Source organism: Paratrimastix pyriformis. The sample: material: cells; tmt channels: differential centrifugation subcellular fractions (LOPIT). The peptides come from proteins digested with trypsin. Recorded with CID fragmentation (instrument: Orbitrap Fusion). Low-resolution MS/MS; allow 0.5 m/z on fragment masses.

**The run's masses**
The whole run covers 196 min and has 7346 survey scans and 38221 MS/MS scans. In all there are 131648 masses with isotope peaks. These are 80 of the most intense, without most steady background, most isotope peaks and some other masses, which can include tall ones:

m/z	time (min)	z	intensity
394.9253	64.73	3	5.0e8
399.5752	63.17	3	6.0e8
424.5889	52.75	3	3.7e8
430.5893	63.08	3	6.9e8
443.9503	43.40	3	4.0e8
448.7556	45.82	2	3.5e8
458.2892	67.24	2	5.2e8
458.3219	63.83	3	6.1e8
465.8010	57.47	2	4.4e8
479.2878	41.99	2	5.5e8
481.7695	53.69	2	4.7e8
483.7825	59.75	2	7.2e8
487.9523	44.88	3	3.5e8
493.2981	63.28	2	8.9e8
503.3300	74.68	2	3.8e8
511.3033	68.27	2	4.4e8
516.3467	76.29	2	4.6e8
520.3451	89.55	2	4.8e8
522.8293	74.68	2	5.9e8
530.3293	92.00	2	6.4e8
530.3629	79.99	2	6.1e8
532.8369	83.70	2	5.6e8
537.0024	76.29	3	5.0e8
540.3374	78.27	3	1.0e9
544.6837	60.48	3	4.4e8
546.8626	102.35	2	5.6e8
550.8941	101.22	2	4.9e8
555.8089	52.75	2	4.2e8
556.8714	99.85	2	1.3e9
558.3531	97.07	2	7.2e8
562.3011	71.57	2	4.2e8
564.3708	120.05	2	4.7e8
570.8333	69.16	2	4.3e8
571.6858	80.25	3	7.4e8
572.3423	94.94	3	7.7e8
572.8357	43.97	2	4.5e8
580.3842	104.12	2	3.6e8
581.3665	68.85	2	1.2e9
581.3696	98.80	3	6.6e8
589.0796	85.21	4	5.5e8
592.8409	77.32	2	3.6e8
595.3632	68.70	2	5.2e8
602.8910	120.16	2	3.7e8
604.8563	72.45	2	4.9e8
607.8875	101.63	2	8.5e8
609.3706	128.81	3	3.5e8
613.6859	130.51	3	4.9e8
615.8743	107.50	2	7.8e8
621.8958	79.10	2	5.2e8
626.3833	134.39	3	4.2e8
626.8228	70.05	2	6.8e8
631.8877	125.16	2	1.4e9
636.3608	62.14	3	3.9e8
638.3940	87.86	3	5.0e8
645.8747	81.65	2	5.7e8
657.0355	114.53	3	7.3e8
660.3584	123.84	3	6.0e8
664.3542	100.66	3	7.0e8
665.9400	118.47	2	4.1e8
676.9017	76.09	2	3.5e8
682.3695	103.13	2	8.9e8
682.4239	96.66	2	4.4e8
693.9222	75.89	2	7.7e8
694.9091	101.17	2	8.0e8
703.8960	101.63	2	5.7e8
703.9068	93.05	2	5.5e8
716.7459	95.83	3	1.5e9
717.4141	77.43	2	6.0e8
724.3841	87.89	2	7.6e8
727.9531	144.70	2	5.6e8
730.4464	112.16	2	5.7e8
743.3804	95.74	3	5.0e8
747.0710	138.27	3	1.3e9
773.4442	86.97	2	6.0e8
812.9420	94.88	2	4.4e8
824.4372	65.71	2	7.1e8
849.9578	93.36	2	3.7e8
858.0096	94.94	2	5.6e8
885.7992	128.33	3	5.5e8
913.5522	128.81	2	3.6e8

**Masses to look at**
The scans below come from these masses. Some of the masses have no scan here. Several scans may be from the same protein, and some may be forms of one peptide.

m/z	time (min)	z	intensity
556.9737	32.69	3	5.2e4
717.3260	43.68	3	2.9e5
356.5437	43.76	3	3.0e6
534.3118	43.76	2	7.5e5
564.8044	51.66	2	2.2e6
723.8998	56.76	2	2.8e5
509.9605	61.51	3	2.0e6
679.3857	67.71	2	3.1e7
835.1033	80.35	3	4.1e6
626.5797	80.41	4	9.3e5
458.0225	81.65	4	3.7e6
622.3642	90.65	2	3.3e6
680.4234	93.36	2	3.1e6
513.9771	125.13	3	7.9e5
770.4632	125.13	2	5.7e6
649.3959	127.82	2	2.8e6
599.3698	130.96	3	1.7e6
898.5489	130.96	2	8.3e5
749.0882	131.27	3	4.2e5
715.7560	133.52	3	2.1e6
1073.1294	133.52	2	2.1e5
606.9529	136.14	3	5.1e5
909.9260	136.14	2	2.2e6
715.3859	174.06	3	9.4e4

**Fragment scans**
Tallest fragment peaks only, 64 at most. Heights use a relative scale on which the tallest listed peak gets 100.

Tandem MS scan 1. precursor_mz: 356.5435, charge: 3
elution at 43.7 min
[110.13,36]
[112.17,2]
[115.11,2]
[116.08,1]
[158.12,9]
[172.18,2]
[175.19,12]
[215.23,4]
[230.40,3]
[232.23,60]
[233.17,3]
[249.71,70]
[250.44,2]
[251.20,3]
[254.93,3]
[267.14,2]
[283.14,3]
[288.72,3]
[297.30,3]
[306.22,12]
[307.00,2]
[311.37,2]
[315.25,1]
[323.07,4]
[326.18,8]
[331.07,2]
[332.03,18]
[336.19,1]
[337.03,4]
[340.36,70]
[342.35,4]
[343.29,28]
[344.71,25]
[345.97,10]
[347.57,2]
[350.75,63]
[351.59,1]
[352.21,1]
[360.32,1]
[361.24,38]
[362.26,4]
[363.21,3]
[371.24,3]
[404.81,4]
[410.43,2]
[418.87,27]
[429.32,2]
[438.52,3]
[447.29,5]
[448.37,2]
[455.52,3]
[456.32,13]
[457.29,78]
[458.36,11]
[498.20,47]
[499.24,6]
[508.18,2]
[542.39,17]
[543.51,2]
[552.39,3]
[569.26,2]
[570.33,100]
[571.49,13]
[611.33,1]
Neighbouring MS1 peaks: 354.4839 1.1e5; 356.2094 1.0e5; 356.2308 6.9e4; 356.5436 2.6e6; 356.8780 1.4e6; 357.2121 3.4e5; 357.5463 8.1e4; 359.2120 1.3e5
Peak labels: 175.19 y1 +R, 232.23 y2 +G, 361.24 y3 +E, 498.20 y4 +H, 249.71 y4(2+), 611.33 y5 +L, 306.22 y5(2+), 343.29 b1 +[TMT6plex]-L, 457.29 b2 +N, 570.33 b3 +L, 418.87 b5(2+) +HE, 447.29 b6(2+) +G, 158.12 y1-NH3, 552.39 b3-H2O, 542.39 a3, 350.75 precursor-H2O(3+), 110.13 imm H, 362.26 y3+i, 458.36 b2+i, 499.24 y4+i, 571.49 b3+i
What it could be:
* [TMT6plex]-LNLHEGR	secure, 99%

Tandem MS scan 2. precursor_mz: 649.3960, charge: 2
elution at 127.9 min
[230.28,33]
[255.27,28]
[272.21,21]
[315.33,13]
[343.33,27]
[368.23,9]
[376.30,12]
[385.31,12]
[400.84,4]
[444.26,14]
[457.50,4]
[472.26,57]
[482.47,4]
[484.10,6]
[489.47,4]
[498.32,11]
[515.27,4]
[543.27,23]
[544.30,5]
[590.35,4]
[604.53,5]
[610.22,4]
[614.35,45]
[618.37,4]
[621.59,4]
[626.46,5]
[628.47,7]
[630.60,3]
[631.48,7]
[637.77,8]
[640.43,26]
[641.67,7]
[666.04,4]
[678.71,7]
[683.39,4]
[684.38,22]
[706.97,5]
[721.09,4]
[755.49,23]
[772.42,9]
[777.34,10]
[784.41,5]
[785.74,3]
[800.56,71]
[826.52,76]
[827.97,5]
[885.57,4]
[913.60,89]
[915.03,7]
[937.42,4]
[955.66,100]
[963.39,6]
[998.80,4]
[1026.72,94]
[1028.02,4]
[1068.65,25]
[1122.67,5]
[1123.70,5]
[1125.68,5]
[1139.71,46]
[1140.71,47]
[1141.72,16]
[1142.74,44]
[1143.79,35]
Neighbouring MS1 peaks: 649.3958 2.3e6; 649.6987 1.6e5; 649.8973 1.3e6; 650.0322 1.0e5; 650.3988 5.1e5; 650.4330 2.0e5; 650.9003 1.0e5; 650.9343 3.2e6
Peak labels: 272.21 y2 +PR, 385.31 y3 +L, 498.32 y4 +L, 684.38 y5 +W, 755.49 y6 +A, 826.52 y7 +A, 955.66 y8 +E, 343.33 b1 +[TMT6plex]-L, 472.26 b2 +E, 543.27 b3 +A, 614.35 b4 +A, 800.56 b5 +W, 913.60 b6 +L, 1026.72 b7 +L, 255.27 y2-NH3, 368.23 y3-NH3, 937.42 y8-H2O, 315.33 a1, 444.26 a2, 515.27 a3, 772.42 a5, 885.57 a6, 640.43 precursor-H2O(2+), 544.30 b3+i
What it could be:
* [TMT6plex]-LEAAWLLPR	secure, 99%

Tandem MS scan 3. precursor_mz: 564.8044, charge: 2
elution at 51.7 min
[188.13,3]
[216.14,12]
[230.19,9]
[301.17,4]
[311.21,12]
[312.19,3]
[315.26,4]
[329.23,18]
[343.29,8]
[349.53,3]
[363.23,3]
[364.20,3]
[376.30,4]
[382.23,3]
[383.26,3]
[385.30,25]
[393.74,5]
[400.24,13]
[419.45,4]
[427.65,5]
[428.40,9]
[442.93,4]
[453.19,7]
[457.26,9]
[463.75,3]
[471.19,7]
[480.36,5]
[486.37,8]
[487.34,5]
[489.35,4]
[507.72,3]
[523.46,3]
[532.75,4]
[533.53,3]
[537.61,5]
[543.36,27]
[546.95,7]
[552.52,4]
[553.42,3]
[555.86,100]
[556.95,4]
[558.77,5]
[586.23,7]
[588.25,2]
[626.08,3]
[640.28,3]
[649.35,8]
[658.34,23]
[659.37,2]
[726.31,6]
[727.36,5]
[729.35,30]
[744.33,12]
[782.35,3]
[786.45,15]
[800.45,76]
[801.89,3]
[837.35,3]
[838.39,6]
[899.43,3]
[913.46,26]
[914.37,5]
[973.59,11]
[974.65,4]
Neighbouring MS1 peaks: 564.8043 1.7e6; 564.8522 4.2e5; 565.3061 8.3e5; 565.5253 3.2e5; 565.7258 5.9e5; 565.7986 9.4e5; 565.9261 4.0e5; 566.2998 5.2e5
Peak labels: 385.30 y3 +PLR, 486.37 y4 +T, 543.36 y5 +G, 658.34 y6 +D, 729.35 y7 +A, 800.45 y8 +A, 913.46 y9 +I, 457.26 y9(2+), 216.14 b2 +NT, 329.23 b3 +I, 400.24 b4 +A, 471.19 b5 +A, 586.23 b6 +D, 744.33 b8 +GT, 640.28 y6-H2O, 782.35 y8-H2O, 311.21 b3-H2O, 382.23 b4-H2O, 453.19 b5-H2O, 726.31 b8-H2O, 188.13 a2, 301.17 a3, 555.86 precursor-H2O(2+), 659.37 y6+i, 914.37 y9+i
What it could be:
* NTIAADGTPLR	secure, 99%

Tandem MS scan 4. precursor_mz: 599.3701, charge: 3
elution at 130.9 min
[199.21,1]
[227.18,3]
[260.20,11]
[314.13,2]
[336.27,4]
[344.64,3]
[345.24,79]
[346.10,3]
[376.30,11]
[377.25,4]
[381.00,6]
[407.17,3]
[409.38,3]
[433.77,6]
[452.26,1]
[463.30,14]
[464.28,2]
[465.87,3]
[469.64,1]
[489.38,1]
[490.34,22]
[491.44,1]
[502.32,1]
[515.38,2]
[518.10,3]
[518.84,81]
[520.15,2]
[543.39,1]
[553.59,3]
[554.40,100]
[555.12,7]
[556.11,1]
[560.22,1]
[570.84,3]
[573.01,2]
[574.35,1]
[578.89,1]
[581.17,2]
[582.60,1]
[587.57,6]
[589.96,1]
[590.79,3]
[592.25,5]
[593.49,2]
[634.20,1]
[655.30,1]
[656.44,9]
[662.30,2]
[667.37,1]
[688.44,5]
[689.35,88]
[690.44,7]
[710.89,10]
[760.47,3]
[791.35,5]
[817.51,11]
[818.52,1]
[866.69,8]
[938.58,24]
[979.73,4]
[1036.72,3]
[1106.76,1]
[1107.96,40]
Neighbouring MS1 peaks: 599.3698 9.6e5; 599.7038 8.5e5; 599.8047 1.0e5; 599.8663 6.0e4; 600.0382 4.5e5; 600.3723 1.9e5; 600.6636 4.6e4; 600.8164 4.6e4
Peak labels: 376.30 y1 +K[TMT6plex], 463.30 y2 +S, 592.25 y3 +E, 689.35 y4 +P, 345.24 y4(2+), 760.47 y5 +A, 381.00 y5(2+), 817.51 y6 +G, 409.38 y6(2+), 465.87 y7(2+) +L, 570.84 y9(2+) +PL, 656.44 b4, 866.69 b6 +PL, 433.77 b6(2+), 979.73 b7 +L, 490.34 b7(2+), 1036.72 b8 +G, 518.84 b8(2+), 1107.96 b9 +A, 554.40 b9(2+), 710.89 b12(2+) +PES, 515.38 a3, 377.25 y1+i, 464.28 y2+i, 690.44 y4+i, 818.52 y6+i
What it could be:
* [TMT6plex]-EAILPLLGAPESK[TMT6plex]	secure, 99%

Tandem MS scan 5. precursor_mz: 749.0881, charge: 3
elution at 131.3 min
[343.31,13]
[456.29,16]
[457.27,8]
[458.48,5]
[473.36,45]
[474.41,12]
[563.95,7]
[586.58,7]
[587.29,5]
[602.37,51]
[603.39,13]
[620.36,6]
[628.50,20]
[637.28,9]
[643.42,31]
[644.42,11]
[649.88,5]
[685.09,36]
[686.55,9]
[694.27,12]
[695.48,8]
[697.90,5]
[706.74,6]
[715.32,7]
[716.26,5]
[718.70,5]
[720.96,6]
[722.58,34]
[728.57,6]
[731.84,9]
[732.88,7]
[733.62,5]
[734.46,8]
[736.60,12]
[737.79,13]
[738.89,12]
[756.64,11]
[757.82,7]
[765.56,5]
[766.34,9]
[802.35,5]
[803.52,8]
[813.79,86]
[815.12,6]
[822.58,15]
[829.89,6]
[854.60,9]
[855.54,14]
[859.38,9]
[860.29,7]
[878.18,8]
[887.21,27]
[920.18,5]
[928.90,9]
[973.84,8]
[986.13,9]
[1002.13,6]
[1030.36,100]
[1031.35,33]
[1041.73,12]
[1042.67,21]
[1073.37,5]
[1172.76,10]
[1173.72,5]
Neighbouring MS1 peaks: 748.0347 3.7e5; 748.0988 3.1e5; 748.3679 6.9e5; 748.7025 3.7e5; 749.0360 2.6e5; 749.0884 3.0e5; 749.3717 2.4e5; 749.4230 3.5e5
Peak labels: 473.36 y2 +PK[TMT6plex], 602.37 y3 +E, 1172.76 y9, 343.31 b1 +[TMT6plex]-I, 637.28 b9(2+), 694.27 b10(2+) +L, 722.58 b11(2+) +G, 766.34 b12(2+) +S, 822.58 b13(2+) +I, 887.21 b14(2+) +E, 456.29 y2-NH3, 855.54 b5-H2O, 628.50 b9-H2O(2+), 685.09 b10-H2O(2+), 813.79 b13-H2O(2+), 878.18 b14-H2O(2+), 859.38 y14(2+) or y6, 474.41 y2+i, 603.39 y3+i, 1173.72 y9+i
What it could be:
* [TMT6plex]-IWTQDEAVTLGSIEPK[TMT6plex]	secure, 99%

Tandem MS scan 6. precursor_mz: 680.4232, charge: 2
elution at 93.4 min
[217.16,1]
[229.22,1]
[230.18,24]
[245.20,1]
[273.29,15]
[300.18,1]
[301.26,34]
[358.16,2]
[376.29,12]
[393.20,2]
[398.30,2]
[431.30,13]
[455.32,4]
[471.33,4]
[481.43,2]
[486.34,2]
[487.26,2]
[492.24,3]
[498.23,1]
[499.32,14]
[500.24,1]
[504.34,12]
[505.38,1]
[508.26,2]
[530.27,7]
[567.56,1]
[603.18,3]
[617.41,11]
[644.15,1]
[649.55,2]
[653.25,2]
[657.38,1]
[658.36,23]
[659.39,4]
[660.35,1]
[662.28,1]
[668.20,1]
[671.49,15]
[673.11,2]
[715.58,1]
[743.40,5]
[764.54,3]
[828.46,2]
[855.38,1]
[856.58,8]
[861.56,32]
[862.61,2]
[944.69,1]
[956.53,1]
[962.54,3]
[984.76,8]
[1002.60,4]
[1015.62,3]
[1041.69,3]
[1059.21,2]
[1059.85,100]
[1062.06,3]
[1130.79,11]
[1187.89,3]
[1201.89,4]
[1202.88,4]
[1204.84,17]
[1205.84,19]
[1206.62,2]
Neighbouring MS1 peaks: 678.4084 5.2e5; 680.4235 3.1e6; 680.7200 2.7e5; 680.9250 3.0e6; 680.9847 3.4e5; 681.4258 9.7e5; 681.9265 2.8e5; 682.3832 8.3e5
Peak labels: 376.29 y1 +K[TMT6plex], 504.34 y2 +Q, 617.41 y3 +L, 764.54 y4 +F, 861.56 y5 +P, 431.30 y5(2+), 962.54 y6 +T, 1059.85 y7 +P, 530.27 y7(2+), 301.26 b1 +[TMT6plex]-A, 499.32 b3 +PT, 743.40 b5 +PF, 856.58 b6 +L, 984.76 b7 +Q, 486.34 y2-H2O, 1041.69 y7-H2O, 273.29 a1, 471.33 a3, 671.49 precursor-H2O(2+), 500.24 b3+i, 505.38 y2+i, 862.61 y5+i
What it could be:
* [TMT6plex]-APTPFLQK[TMT6plex]	secure, 99%

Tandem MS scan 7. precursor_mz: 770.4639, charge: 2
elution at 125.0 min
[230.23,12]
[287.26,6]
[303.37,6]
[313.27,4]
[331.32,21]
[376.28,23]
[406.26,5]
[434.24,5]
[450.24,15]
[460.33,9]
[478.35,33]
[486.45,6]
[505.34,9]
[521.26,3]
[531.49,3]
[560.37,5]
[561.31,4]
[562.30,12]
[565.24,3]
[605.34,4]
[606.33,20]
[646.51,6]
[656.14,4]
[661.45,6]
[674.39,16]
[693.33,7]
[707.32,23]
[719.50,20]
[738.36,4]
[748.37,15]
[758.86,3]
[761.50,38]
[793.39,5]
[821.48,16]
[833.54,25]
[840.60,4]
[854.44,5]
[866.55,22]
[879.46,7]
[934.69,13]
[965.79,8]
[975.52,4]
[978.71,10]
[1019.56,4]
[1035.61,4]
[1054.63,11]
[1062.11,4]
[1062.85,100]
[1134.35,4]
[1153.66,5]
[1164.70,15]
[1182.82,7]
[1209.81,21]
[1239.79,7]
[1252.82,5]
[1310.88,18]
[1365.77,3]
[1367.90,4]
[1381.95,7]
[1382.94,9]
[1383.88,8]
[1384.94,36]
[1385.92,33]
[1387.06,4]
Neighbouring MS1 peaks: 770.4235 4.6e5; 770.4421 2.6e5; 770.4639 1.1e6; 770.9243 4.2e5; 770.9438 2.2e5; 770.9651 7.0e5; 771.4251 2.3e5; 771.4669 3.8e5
Peak labels: 376.28 y1 +K[TMT6plex], 505.34 y2 +E, 606.33 y3 +T, 719.50 y4 +L, 866.55 y5 +F, 1062.85 y7 +PV, 1209.81 y8 +F, 605.34 y8(2+), 331.32 b1 +[TMT6plex]-T, 478.35 b2 +F, 674.39 b4 +PV, 821.48 b5 +F, 934.69 b6 +L, 1035.61 b7 +T, 1164.70 b8 +E, 460.33 b2-H2O, 303.37 a1, 450.24 a2, 646.51 a4, 761.50 precursor-H2O(2+)
What it could be:
* [TMT6plex]-TFPVFLTEK[TMT6plex]	secure, 99%

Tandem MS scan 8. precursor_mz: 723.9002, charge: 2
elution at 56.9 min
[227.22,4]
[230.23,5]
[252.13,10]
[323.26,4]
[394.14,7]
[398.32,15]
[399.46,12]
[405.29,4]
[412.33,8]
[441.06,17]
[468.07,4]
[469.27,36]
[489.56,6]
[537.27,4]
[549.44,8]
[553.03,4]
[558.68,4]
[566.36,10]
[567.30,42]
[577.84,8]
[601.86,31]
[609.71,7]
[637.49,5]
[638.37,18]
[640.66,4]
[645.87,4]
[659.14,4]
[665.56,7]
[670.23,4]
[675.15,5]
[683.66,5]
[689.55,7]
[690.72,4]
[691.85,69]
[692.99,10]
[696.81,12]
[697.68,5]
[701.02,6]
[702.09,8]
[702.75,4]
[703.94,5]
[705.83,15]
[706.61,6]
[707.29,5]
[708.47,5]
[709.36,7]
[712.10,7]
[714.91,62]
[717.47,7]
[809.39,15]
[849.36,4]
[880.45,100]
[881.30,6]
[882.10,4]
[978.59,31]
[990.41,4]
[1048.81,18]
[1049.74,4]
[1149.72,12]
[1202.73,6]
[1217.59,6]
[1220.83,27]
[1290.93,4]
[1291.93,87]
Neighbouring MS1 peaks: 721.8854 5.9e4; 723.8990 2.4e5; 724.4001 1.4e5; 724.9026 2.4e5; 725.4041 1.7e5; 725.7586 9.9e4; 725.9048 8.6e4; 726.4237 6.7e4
Peak labels: 227.22 y2 +AH, 567.30 y6, 638.37 y7 +A, 709.36 y8 +A, 978.59 y11 +PAT, 398.32 b2 +[TMT6plex]-PA, 469.27 b3 +A, 566.36 b4 +P, 637.49 b5 +A, 809.39 b7 +TA, 880.45 b8 +A, 1048.81 b10 +PA, 1149.72 b11 +T, 1220.83 b12 +A, 1291.93 b13 +A, 1202.73 b12-H2O, 549.44 y6-H2O or b4-NH3, 714.91 precursor-H2O(2+), 881.30 b8+i
What it could be:
* [TMT6plex]-PAAPATAAPATAAH	secure, 99%

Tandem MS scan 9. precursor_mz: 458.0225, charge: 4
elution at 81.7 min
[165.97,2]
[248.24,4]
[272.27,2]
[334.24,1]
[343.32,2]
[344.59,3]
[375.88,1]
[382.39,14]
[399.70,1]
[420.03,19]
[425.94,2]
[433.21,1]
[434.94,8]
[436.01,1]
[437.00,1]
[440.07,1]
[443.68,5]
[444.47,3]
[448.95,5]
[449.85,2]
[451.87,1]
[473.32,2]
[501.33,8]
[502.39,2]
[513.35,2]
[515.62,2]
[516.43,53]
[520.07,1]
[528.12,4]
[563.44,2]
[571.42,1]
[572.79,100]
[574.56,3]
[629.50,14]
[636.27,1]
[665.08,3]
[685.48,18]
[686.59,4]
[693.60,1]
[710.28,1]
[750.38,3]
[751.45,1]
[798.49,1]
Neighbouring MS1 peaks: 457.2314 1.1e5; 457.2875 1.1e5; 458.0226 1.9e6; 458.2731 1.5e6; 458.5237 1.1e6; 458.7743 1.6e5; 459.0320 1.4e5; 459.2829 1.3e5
Peak labels: no ion series assigned
What it could be: no peptide assigned

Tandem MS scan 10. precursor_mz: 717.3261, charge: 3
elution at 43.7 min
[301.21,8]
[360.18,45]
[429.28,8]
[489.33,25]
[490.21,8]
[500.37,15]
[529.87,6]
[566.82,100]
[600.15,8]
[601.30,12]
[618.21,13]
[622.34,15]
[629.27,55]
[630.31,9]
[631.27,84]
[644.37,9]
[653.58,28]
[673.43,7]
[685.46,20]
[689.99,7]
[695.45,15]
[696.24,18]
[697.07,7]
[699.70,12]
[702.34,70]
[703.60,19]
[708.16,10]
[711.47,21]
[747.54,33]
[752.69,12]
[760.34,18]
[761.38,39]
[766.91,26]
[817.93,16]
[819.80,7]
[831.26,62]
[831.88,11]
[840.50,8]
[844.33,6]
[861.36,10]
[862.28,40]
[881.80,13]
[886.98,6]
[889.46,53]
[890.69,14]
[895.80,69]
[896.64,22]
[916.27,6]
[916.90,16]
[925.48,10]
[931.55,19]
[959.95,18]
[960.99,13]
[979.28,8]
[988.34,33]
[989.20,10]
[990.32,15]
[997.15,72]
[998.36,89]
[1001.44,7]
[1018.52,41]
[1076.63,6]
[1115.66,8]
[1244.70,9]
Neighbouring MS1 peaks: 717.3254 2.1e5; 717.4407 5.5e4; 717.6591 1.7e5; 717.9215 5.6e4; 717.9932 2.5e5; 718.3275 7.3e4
Peak labels: 360.18 y4, 489.33 y5 +E, 618.21 y6 +E, 747.54 y7 +E, 862.28 y8 +D, 631.27 y12(2+), 696.24 y13(2+) +E, 761.38 y14(2+) +M, 925.48 y17(2+) +QAE, 301.21 b1 +[TMT6plex]-A, 429.28 b2 +Q, 500.37 b3 +A, 629.27 b4 +E, 760.34 b5 +M, 889.46 b6 +E, 702.34 b11(2+), 766.91 b12(2+) +E, 831.26 b13(2+) +E, 895.80 b14(2+) +E, 931.55 b15(2+) +A, 959.95 b16(2+) +G, 988.34 b17(2+) +G, 844.33 y8-H2O, 622.34 y12-H2O(2+), 886.98 b14-H2O(2+), 566.82 y11(2+) or b9(2+), 601.30 y6-NH3 or a4, 861.36 y16(2+) or a6, 1018.52 y9 or b7, 711.47 precursor-H2O(3+), 490.21 y5+i, 630.31 b4+i
What it could be:
* [TMT6plex]-AQAEMEEGGRDEEEAGGR	secure, 99%

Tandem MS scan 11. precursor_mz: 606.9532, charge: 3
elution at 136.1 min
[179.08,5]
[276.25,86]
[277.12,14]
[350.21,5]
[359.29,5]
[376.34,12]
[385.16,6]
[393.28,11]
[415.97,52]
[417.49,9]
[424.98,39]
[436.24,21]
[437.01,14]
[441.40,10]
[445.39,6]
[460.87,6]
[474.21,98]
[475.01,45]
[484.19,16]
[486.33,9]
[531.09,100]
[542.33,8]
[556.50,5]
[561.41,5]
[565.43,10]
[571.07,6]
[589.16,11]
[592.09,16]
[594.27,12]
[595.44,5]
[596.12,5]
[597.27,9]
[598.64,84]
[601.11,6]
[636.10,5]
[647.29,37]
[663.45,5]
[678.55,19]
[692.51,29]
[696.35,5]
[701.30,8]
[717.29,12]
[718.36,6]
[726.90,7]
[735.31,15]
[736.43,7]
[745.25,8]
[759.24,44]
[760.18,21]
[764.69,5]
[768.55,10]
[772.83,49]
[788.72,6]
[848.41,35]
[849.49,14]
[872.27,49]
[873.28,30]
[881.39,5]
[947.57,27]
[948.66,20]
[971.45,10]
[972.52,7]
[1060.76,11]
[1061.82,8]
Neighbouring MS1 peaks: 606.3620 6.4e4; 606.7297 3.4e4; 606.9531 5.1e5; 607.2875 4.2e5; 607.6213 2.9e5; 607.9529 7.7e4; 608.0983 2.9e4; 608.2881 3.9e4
Peak labels: 179.08 y1 +C[Carbamidomethyl], 276.25 y2 +P, 436.24 y3 +C[Carbamidomethyl], 759.24 y5 +C[Carbamidomethyl]Y, 872.27 y6 +I, 971.45 y7 +V, 393.28 b1 +[TMT6plex]-Y, 735.31 b5, 848.41 b6 +L, 424.98 b6(2+), 947.57 b7 +V, 474.21 b7(2+), 1060.76 b8 +I, 531.09 b8(2+), 692.51 b10(2+) +C[Carbamidomethyl]Y, 772.83 b11(2+) +C[Carbamidomethyl], 717.29 b5-H2O, 415.97 b6-H2O(2+), 601.11 precursor-H2O(3+), 718.36 b5-H2O+i, 736.43 b5+i, 760.18 y5+i, 849.49 b6+i, 873.28 y6+i, 948.66 b7+i, 972.52 y7+i, 1061.82 b8+i
What it could be:
* [TMT6plex]-YPGTSLVIC[Carbamidomethyl]YC[Carbamidomethyl]PC[Carbamidomethyl]	secure, 99%

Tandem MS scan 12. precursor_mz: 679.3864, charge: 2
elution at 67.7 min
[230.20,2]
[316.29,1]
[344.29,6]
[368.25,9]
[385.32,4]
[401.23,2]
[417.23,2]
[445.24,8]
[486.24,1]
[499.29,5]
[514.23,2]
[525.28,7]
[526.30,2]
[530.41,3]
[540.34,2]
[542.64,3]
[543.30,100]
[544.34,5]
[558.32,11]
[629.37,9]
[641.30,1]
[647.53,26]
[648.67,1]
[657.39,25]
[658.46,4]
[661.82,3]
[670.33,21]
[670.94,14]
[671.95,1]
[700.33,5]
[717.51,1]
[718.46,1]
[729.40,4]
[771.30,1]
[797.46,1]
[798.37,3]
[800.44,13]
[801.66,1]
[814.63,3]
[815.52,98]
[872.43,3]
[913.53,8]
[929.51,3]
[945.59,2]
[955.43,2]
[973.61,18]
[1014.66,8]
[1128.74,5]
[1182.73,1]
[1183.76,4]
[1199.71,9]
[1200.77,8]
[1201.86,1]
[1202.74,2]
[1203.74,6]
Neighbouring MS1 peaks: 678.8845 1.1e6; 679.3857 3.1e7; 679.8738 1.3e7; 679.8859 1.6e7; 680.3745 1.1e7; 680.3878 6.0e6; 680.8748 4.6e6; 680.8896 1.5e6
Against scan 3, the neutral mass is about 229.16 Da heavier. The peaks in common include scan 3's y3, y5, y7, y8 and y9. Shifted by that mass: that scan's b2 to 445.24, b3 to 558.32, b4 to 629.37, b5 to 700.33, b6 to 815.52.
Peak labels: 385.32 y3 +PLR, 543.30 y5 +GT, 729.40 y7 +AD, 800.44 y8 +A, 913.53 y9 +I, 1014.66 y10 +T, 344.29 b1 +[TMT6plex]-N, 445.24 b2 +T, 558.32 b3 +I, 629.37 b4 +A, 700.33 b5 +A, 815.52 b6 +D, 872.43 b7 +G, 973.61 b8 +T, 1183.76 b10 +PL, 368.25 y3-NH3, 525.28 y5-H2O, 540.34 b3-H2O, 797.46 b6-H2O, 798.37 b6-NH3, 417.23 a2, 530.41 a3, 945.59 a8, 670.33 precursor-H2O(2+), 544.34 y5+i
What it could be:
* [TMT6plex]-NTIAADGTPLR	secure, 99%

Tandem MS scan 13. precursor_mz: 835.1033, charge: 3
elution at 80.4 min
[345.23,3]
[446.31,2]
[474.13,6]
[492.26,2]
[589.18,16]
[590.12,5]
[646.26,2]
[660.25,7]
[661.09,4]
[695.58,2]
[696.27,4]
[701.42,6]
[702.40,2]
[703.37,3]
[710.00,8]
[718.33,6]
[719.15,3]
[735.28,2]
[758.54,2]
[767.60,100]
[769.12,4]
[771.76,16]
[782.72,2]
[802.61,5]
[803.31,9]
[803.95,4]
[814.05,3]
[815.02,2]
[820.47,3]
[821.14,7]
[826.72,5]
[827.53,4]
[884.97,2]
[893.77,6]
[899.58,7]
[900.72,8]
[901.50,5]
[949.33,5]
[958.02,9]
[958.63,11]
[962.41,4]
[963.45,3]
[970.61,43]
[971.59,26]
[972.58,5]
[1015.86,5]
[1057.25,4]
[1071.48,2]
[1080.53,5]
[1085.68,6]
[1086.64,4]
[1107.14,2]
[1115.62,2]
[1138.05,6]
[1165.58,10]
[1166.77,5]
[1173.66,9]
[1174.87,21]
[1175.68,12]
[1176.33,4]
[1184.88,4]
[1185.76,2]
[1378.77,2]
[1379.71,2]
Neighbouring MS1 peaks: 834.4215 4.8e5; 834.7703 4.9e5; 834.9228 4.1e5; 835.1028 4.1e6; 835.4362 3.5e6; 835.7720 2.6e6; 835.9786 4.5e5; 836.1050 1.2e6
Peak labels: 703.37 y6, 802.61 y7 +V, 899.58 y8 +P, 970.61 y9 +A, 1085.68 y10 +D, 771.76 y12(2+) +K[TMT6plex]V, 893.77 y14(2+) +DE, 958.02 y15(2+) +E, 345.23 b1 +[TMT6plex]-D, 589.18 b3 +ED, 718.33 b4 +E, 962.41 b6 +DE, 710.00 b8(2+) +K[TMT6plex]V, 767.60 b9(2+) +D, 803.31 b10(2+) +A, 900.72 b12(2+) +PV, 1165.58 b17(2+), 446.31 a2, 590.12 b3+i, 719.15 b4+i, 971.59 y9+i, 1086.64 y10+i
What it could be:
* [TMT6plex]-DEDEDEK[TMT6plex]VDAPVTQTVVR	secure, 99%

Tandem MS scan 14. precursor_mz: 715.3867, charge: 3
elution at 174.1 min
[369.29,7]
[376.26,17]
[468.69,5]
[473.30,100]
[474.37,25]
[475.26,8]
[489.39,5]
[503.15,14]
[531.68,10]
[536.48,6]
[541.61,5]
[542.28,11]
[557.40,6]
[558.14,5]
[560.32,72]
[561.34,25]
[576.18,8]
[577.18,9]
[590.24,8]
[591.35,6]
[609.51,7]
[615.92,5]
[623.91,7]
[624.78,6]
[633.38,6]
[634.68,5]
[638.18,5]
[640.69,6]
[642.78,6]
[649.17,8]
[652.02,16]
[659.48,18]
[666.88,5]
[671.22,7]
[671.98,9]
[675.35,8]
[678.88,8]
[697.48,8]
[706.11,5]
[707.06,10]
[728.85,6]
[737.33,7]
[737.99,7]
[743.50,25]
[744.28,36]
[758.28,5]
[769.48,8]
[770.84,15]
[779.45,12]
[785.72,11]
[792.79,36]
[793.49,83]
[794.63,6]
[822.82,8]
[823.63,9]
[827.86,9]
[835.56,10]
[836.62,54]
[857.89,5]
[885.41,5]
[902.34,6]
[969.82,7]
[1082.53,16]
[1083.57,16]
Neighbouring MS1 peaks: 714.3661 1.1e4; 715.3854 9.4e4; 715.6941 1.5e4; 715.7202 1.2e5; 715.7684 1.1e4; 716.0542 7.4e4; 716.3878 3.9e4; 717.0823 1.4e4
Peak labels: 376.26 y1 +K[TMT6plex], 473.30 y2 +P, 560.32 y3 +S, 659.48 y4 +V, 531.68 y8(2+), 623.91 y10(2+) +AL, 737.33 y12(2+) +VQ, 857.89 y14(2+) +QI, 558.14 b4, 671.22 b5 +I, 1082.53 b9, 649.17 b11(2+) +SQ, 743.50 b13(2+) +MG, 792.79 b14(2+) +V, 836.62 b15(2+) +S, 678.88 y11-H2O(2+), 542.28 y3-H2O or b9(2+), 474.37 y2+i, 561.34 y3+i
What it could be:
* [Acetyl]-MQQQIVQALSQMGVSPK[TMT6plex]	secure, 99%

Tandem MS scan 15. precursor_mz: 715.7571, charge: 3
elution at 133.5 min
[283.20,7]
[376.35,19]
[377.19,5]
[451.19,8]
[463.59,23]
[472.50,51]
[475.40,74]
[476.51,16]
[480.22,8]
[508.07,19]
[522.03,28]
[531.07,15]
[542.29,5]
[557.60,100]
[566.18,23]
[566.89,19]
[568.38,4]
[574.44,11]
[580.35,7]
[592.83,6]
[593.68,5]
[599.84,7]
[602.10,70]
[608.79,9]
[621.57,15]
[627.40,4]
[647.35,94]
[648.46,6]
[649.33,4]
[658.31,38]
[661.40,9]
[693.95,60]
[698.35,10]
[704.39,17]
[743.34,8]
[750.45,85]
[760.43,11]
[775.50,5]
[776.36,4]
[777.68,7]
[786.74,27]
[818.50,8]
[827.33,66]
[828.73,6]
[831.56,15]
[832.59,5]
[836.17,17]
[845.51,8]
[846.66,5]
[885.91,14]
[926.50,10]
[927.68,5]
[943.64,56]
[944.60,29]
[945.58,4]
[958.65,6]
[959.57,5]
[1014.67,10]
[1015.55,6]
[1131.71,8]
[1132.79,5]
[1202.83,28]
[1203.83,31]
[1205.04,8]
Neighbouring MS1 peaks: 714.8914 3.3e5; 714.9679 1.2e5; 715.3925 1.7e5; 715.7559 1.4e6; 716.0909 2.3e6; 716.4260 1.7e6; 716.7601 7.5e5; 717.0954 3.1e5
Peak labels: 376.35 y1 +K[TMT6plex], 475.40 y2 +V, 574.44 y3 +V, 661.40 y4 +S, 775.50 y5 +N, 943.64 y7 +PA, 472.50 y7(2+), 1014.67 y8 +A, 508.07 y8(2+), 658.31 y11(2+) +QTA, 831.56 b5, 531.07 b7(2+) +QT, 1131.71 b8 +A, 1202.83 b9 +A, 602.10 b9(2+), 786.74 b13(2+), 836.17 b14(2+) +V, 885.91 b15(2+) +V, 557.60 b8-H2O(2+), 827.33 b14-H2O(2+), 476.51 y2+i, 832.59 b5+i, 944.60 y7+i, 1015.55 y8+i, 1132.79 b8+i
What it could be:
* [TMT6plex]-FMLPLQTAAPANSVVK[TMT6plex]	secure, 99%

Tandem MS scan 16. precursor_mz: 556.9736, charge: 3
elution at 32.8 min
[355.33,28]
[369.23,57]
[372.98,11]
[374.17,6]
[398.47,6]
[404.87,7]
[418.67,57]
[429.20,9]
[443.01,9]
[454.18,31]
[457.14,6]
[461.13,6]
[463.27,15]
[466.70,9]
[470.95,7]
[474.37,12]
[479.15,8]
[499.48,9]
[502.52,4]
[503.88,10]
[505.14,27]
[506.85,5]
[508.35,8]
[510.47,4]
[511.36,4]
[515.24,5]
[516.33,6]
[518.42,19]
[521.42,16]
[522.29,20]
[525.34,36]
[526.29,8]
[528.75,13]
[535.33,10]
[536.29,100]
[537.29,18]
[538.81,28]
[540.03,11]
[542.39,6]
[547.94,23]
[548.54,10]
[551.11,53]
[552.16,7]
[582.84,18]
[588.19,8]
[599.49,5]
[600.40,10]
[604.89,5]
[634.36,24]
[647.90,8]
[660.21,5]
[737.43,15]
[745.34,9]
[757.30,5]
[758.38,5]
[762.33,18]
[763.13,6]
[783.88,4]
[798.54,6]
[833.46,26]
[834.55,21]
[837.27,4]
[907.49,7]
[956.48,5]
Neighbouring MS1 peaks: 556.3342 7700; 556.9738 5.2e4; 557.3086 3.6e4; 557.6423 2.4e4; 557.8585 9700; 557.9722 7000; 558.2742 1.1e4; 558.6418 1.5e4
Peak labels: 634.36 y3 +EQ[Deamidated]K[TMT6plex], 762.33 y4 +Q, 833.46 y5 +A, 466.70 y6(2+) +V, 535.33 y7(2+) +H, 600.40 b4, 737.43 b5 +H, 369.23 b5(2+), 418.67 b6(2+) +V, 907.49 b7 +A, 454.18 b7(2+), 518.42 b8(2+) +Q, 582.84 b9(2+) +E, 525.34 b3-H2O, 515.24 a3, 551.11 precursor-H2O(3+), 763.13 y4+i
What it could be:
* [TMT6plex]-QGQGHVAQEQ[Deamidated]K[TMT6plex]	secure, 98%

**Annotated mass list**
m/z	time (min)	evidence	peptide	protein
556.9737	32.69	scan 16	[TMT6plex]-QGQGHVAQEQ[Deamidated]K[TMT6plex]	Pyruvate:ferredoxin oxidoreductase (A0ABQ8U3Y7)
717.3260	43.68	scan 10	[TMT6plex]-AQAEMEEGGRDEEEAGGR	Nucleolar protein 10 (A0ABQ8UDI8)
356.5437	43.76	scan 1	[TMT6plex]-LNLHEGR	Nucleolar protein 10 (A0ABQ8UDI8)
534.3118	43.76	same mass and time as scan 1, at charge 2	[TMT6plex]-LNLHEGR	Nucleolar protein 10 (A0ABQ8UDI8)
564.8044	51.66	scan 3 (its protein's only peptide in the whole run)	NTIAADGTPLR	Phosphatidylethanolamine N-methyltransferase (A0ABQ8UNN4) (rests on one peptide)
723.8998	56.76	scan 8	[TMT6plex]-PAAPATAAPATAAH	Pyruvate:ferredoxin oxidoreductase (A0ABQ8U3Y7)
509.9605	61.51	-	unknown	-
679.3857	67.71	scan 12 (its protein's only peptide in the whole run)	[TMT6plex]-NTIAADGTPLR	Phosphatidylethanolamine N-methyltransferase (A0ABQ8UNN4) (rests on one peptide)
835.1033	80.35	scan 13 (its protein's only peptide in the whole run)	[TMT6plex]-DEDEDEK[TMT6plex]VDAPVTQTVVR	DNA-directed RNA polymerase I subunit RPA49 (A0ABQ8UHY2) (rests on one peptide)
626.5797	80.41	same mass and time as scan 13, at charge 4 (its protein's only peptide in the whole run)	[TMT6plex]-DEDEDEK[TMT6plex]VDAPVTQTVVR	DNA-directed RNA polymerase I subunit RPA49 (A0ABQ8UHY2) (rests on one peptide)
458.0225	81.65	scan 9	unknown	-
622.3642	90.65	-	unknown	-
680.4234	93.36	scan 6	[TMT6plex]-APTPFLQK[TMT6plex]	Nucleolar protein 10 (A0ABQ8UDI8)
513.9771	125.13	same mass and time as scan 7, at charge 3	[TMT6plex]-TFPVFLTEK[TMT6plex]	Nucleolar protein 10 (A0ABQ8UDI8)
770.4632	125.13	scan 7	[TMT6plex]-TFPVFLTEK[TMT6plex]	Nucleolar protein 10 (A0ABQ8UDI8)
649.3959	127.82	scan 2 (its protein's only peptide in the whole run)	[TMT6plex]-LEAAWLLPR	Uncharacterized protein (A0ABQ8UCE1) (rests on one peptide)
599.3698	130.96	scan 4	[TMT6plex]-EAILPLLGAPESK[TMT6plex]	Armadillo-type protein (A0ABQ8URK1)
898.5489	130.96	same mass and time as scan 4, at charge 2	[TMT6plex]-EAILPLLGAPESK[TMT6plex]	Armadillo-type protein (A0ABQ8URK1)
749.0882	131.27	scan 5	[TMT6plex]-IWTQDEAVTLGSIEPK[TMT6plex]	Nucleolar protein 10 (A0ABQ8UDI8)
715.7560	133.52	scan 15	[TMT6plex]-FMLPLQTAAPANSVVK[TMT6plex]	Nucleolar protein 10 (A0ABQ8UDI8)
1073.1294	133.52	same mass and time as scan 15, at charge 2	[TMT6plex]-FMLPLQTAAPANSVVK[TMT6plex]	Nucleolar protein 10 (A0ABQ8UDI8)
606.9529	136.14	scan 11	[TMT6plex]-YPGTSLVIC[Carbamidomethyl]YC[Carbamidomethyl]PC[Carbamidomethyl]	Pyruvate:ferredoxin oxidoreductase (A0ABQ8U3Y7)
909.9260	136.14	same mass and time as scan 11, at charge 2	[TMT6plex]-YPGTSLVIC[Carbamidomethyl]YC[Carbamidomethyl]PC[Carbamidomethyl]	Pyruvate:ferredoxin oxidoreductase (A0ABQ8U3Y7)
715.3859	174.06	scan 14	[Acetyl]-MQQQIVQALSQMGVSPK[TMT6plex]	Armadillo-type protein (A0ABQ8URK1)

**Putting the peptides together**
- Scans 1, 5, 6, 7, 10 and 15: 6 peptides of Nucleolar protein 10 (PAPYR_9278, A0ABQ8UDI8). These scans cover residues 11-19, 158-180, 260-267, 297-312 and 892-909 of its 1216 residues.
- Scans 4 and 14: 2 peptides of Armadillo-type protein (PAPYR_1914, A0ABQ8URK1). These scans cover residues 1-17 and 111-123 of its 1205 residues.
- Scans 8, 11 and 16: 3 peptides of Pyruvate:ferredoxin oxidoreductase (PAPYR_13313, A0ABQ8U3Y7). These scans cover residues 33-45, 52-62 and 149-162 of its 162 residues.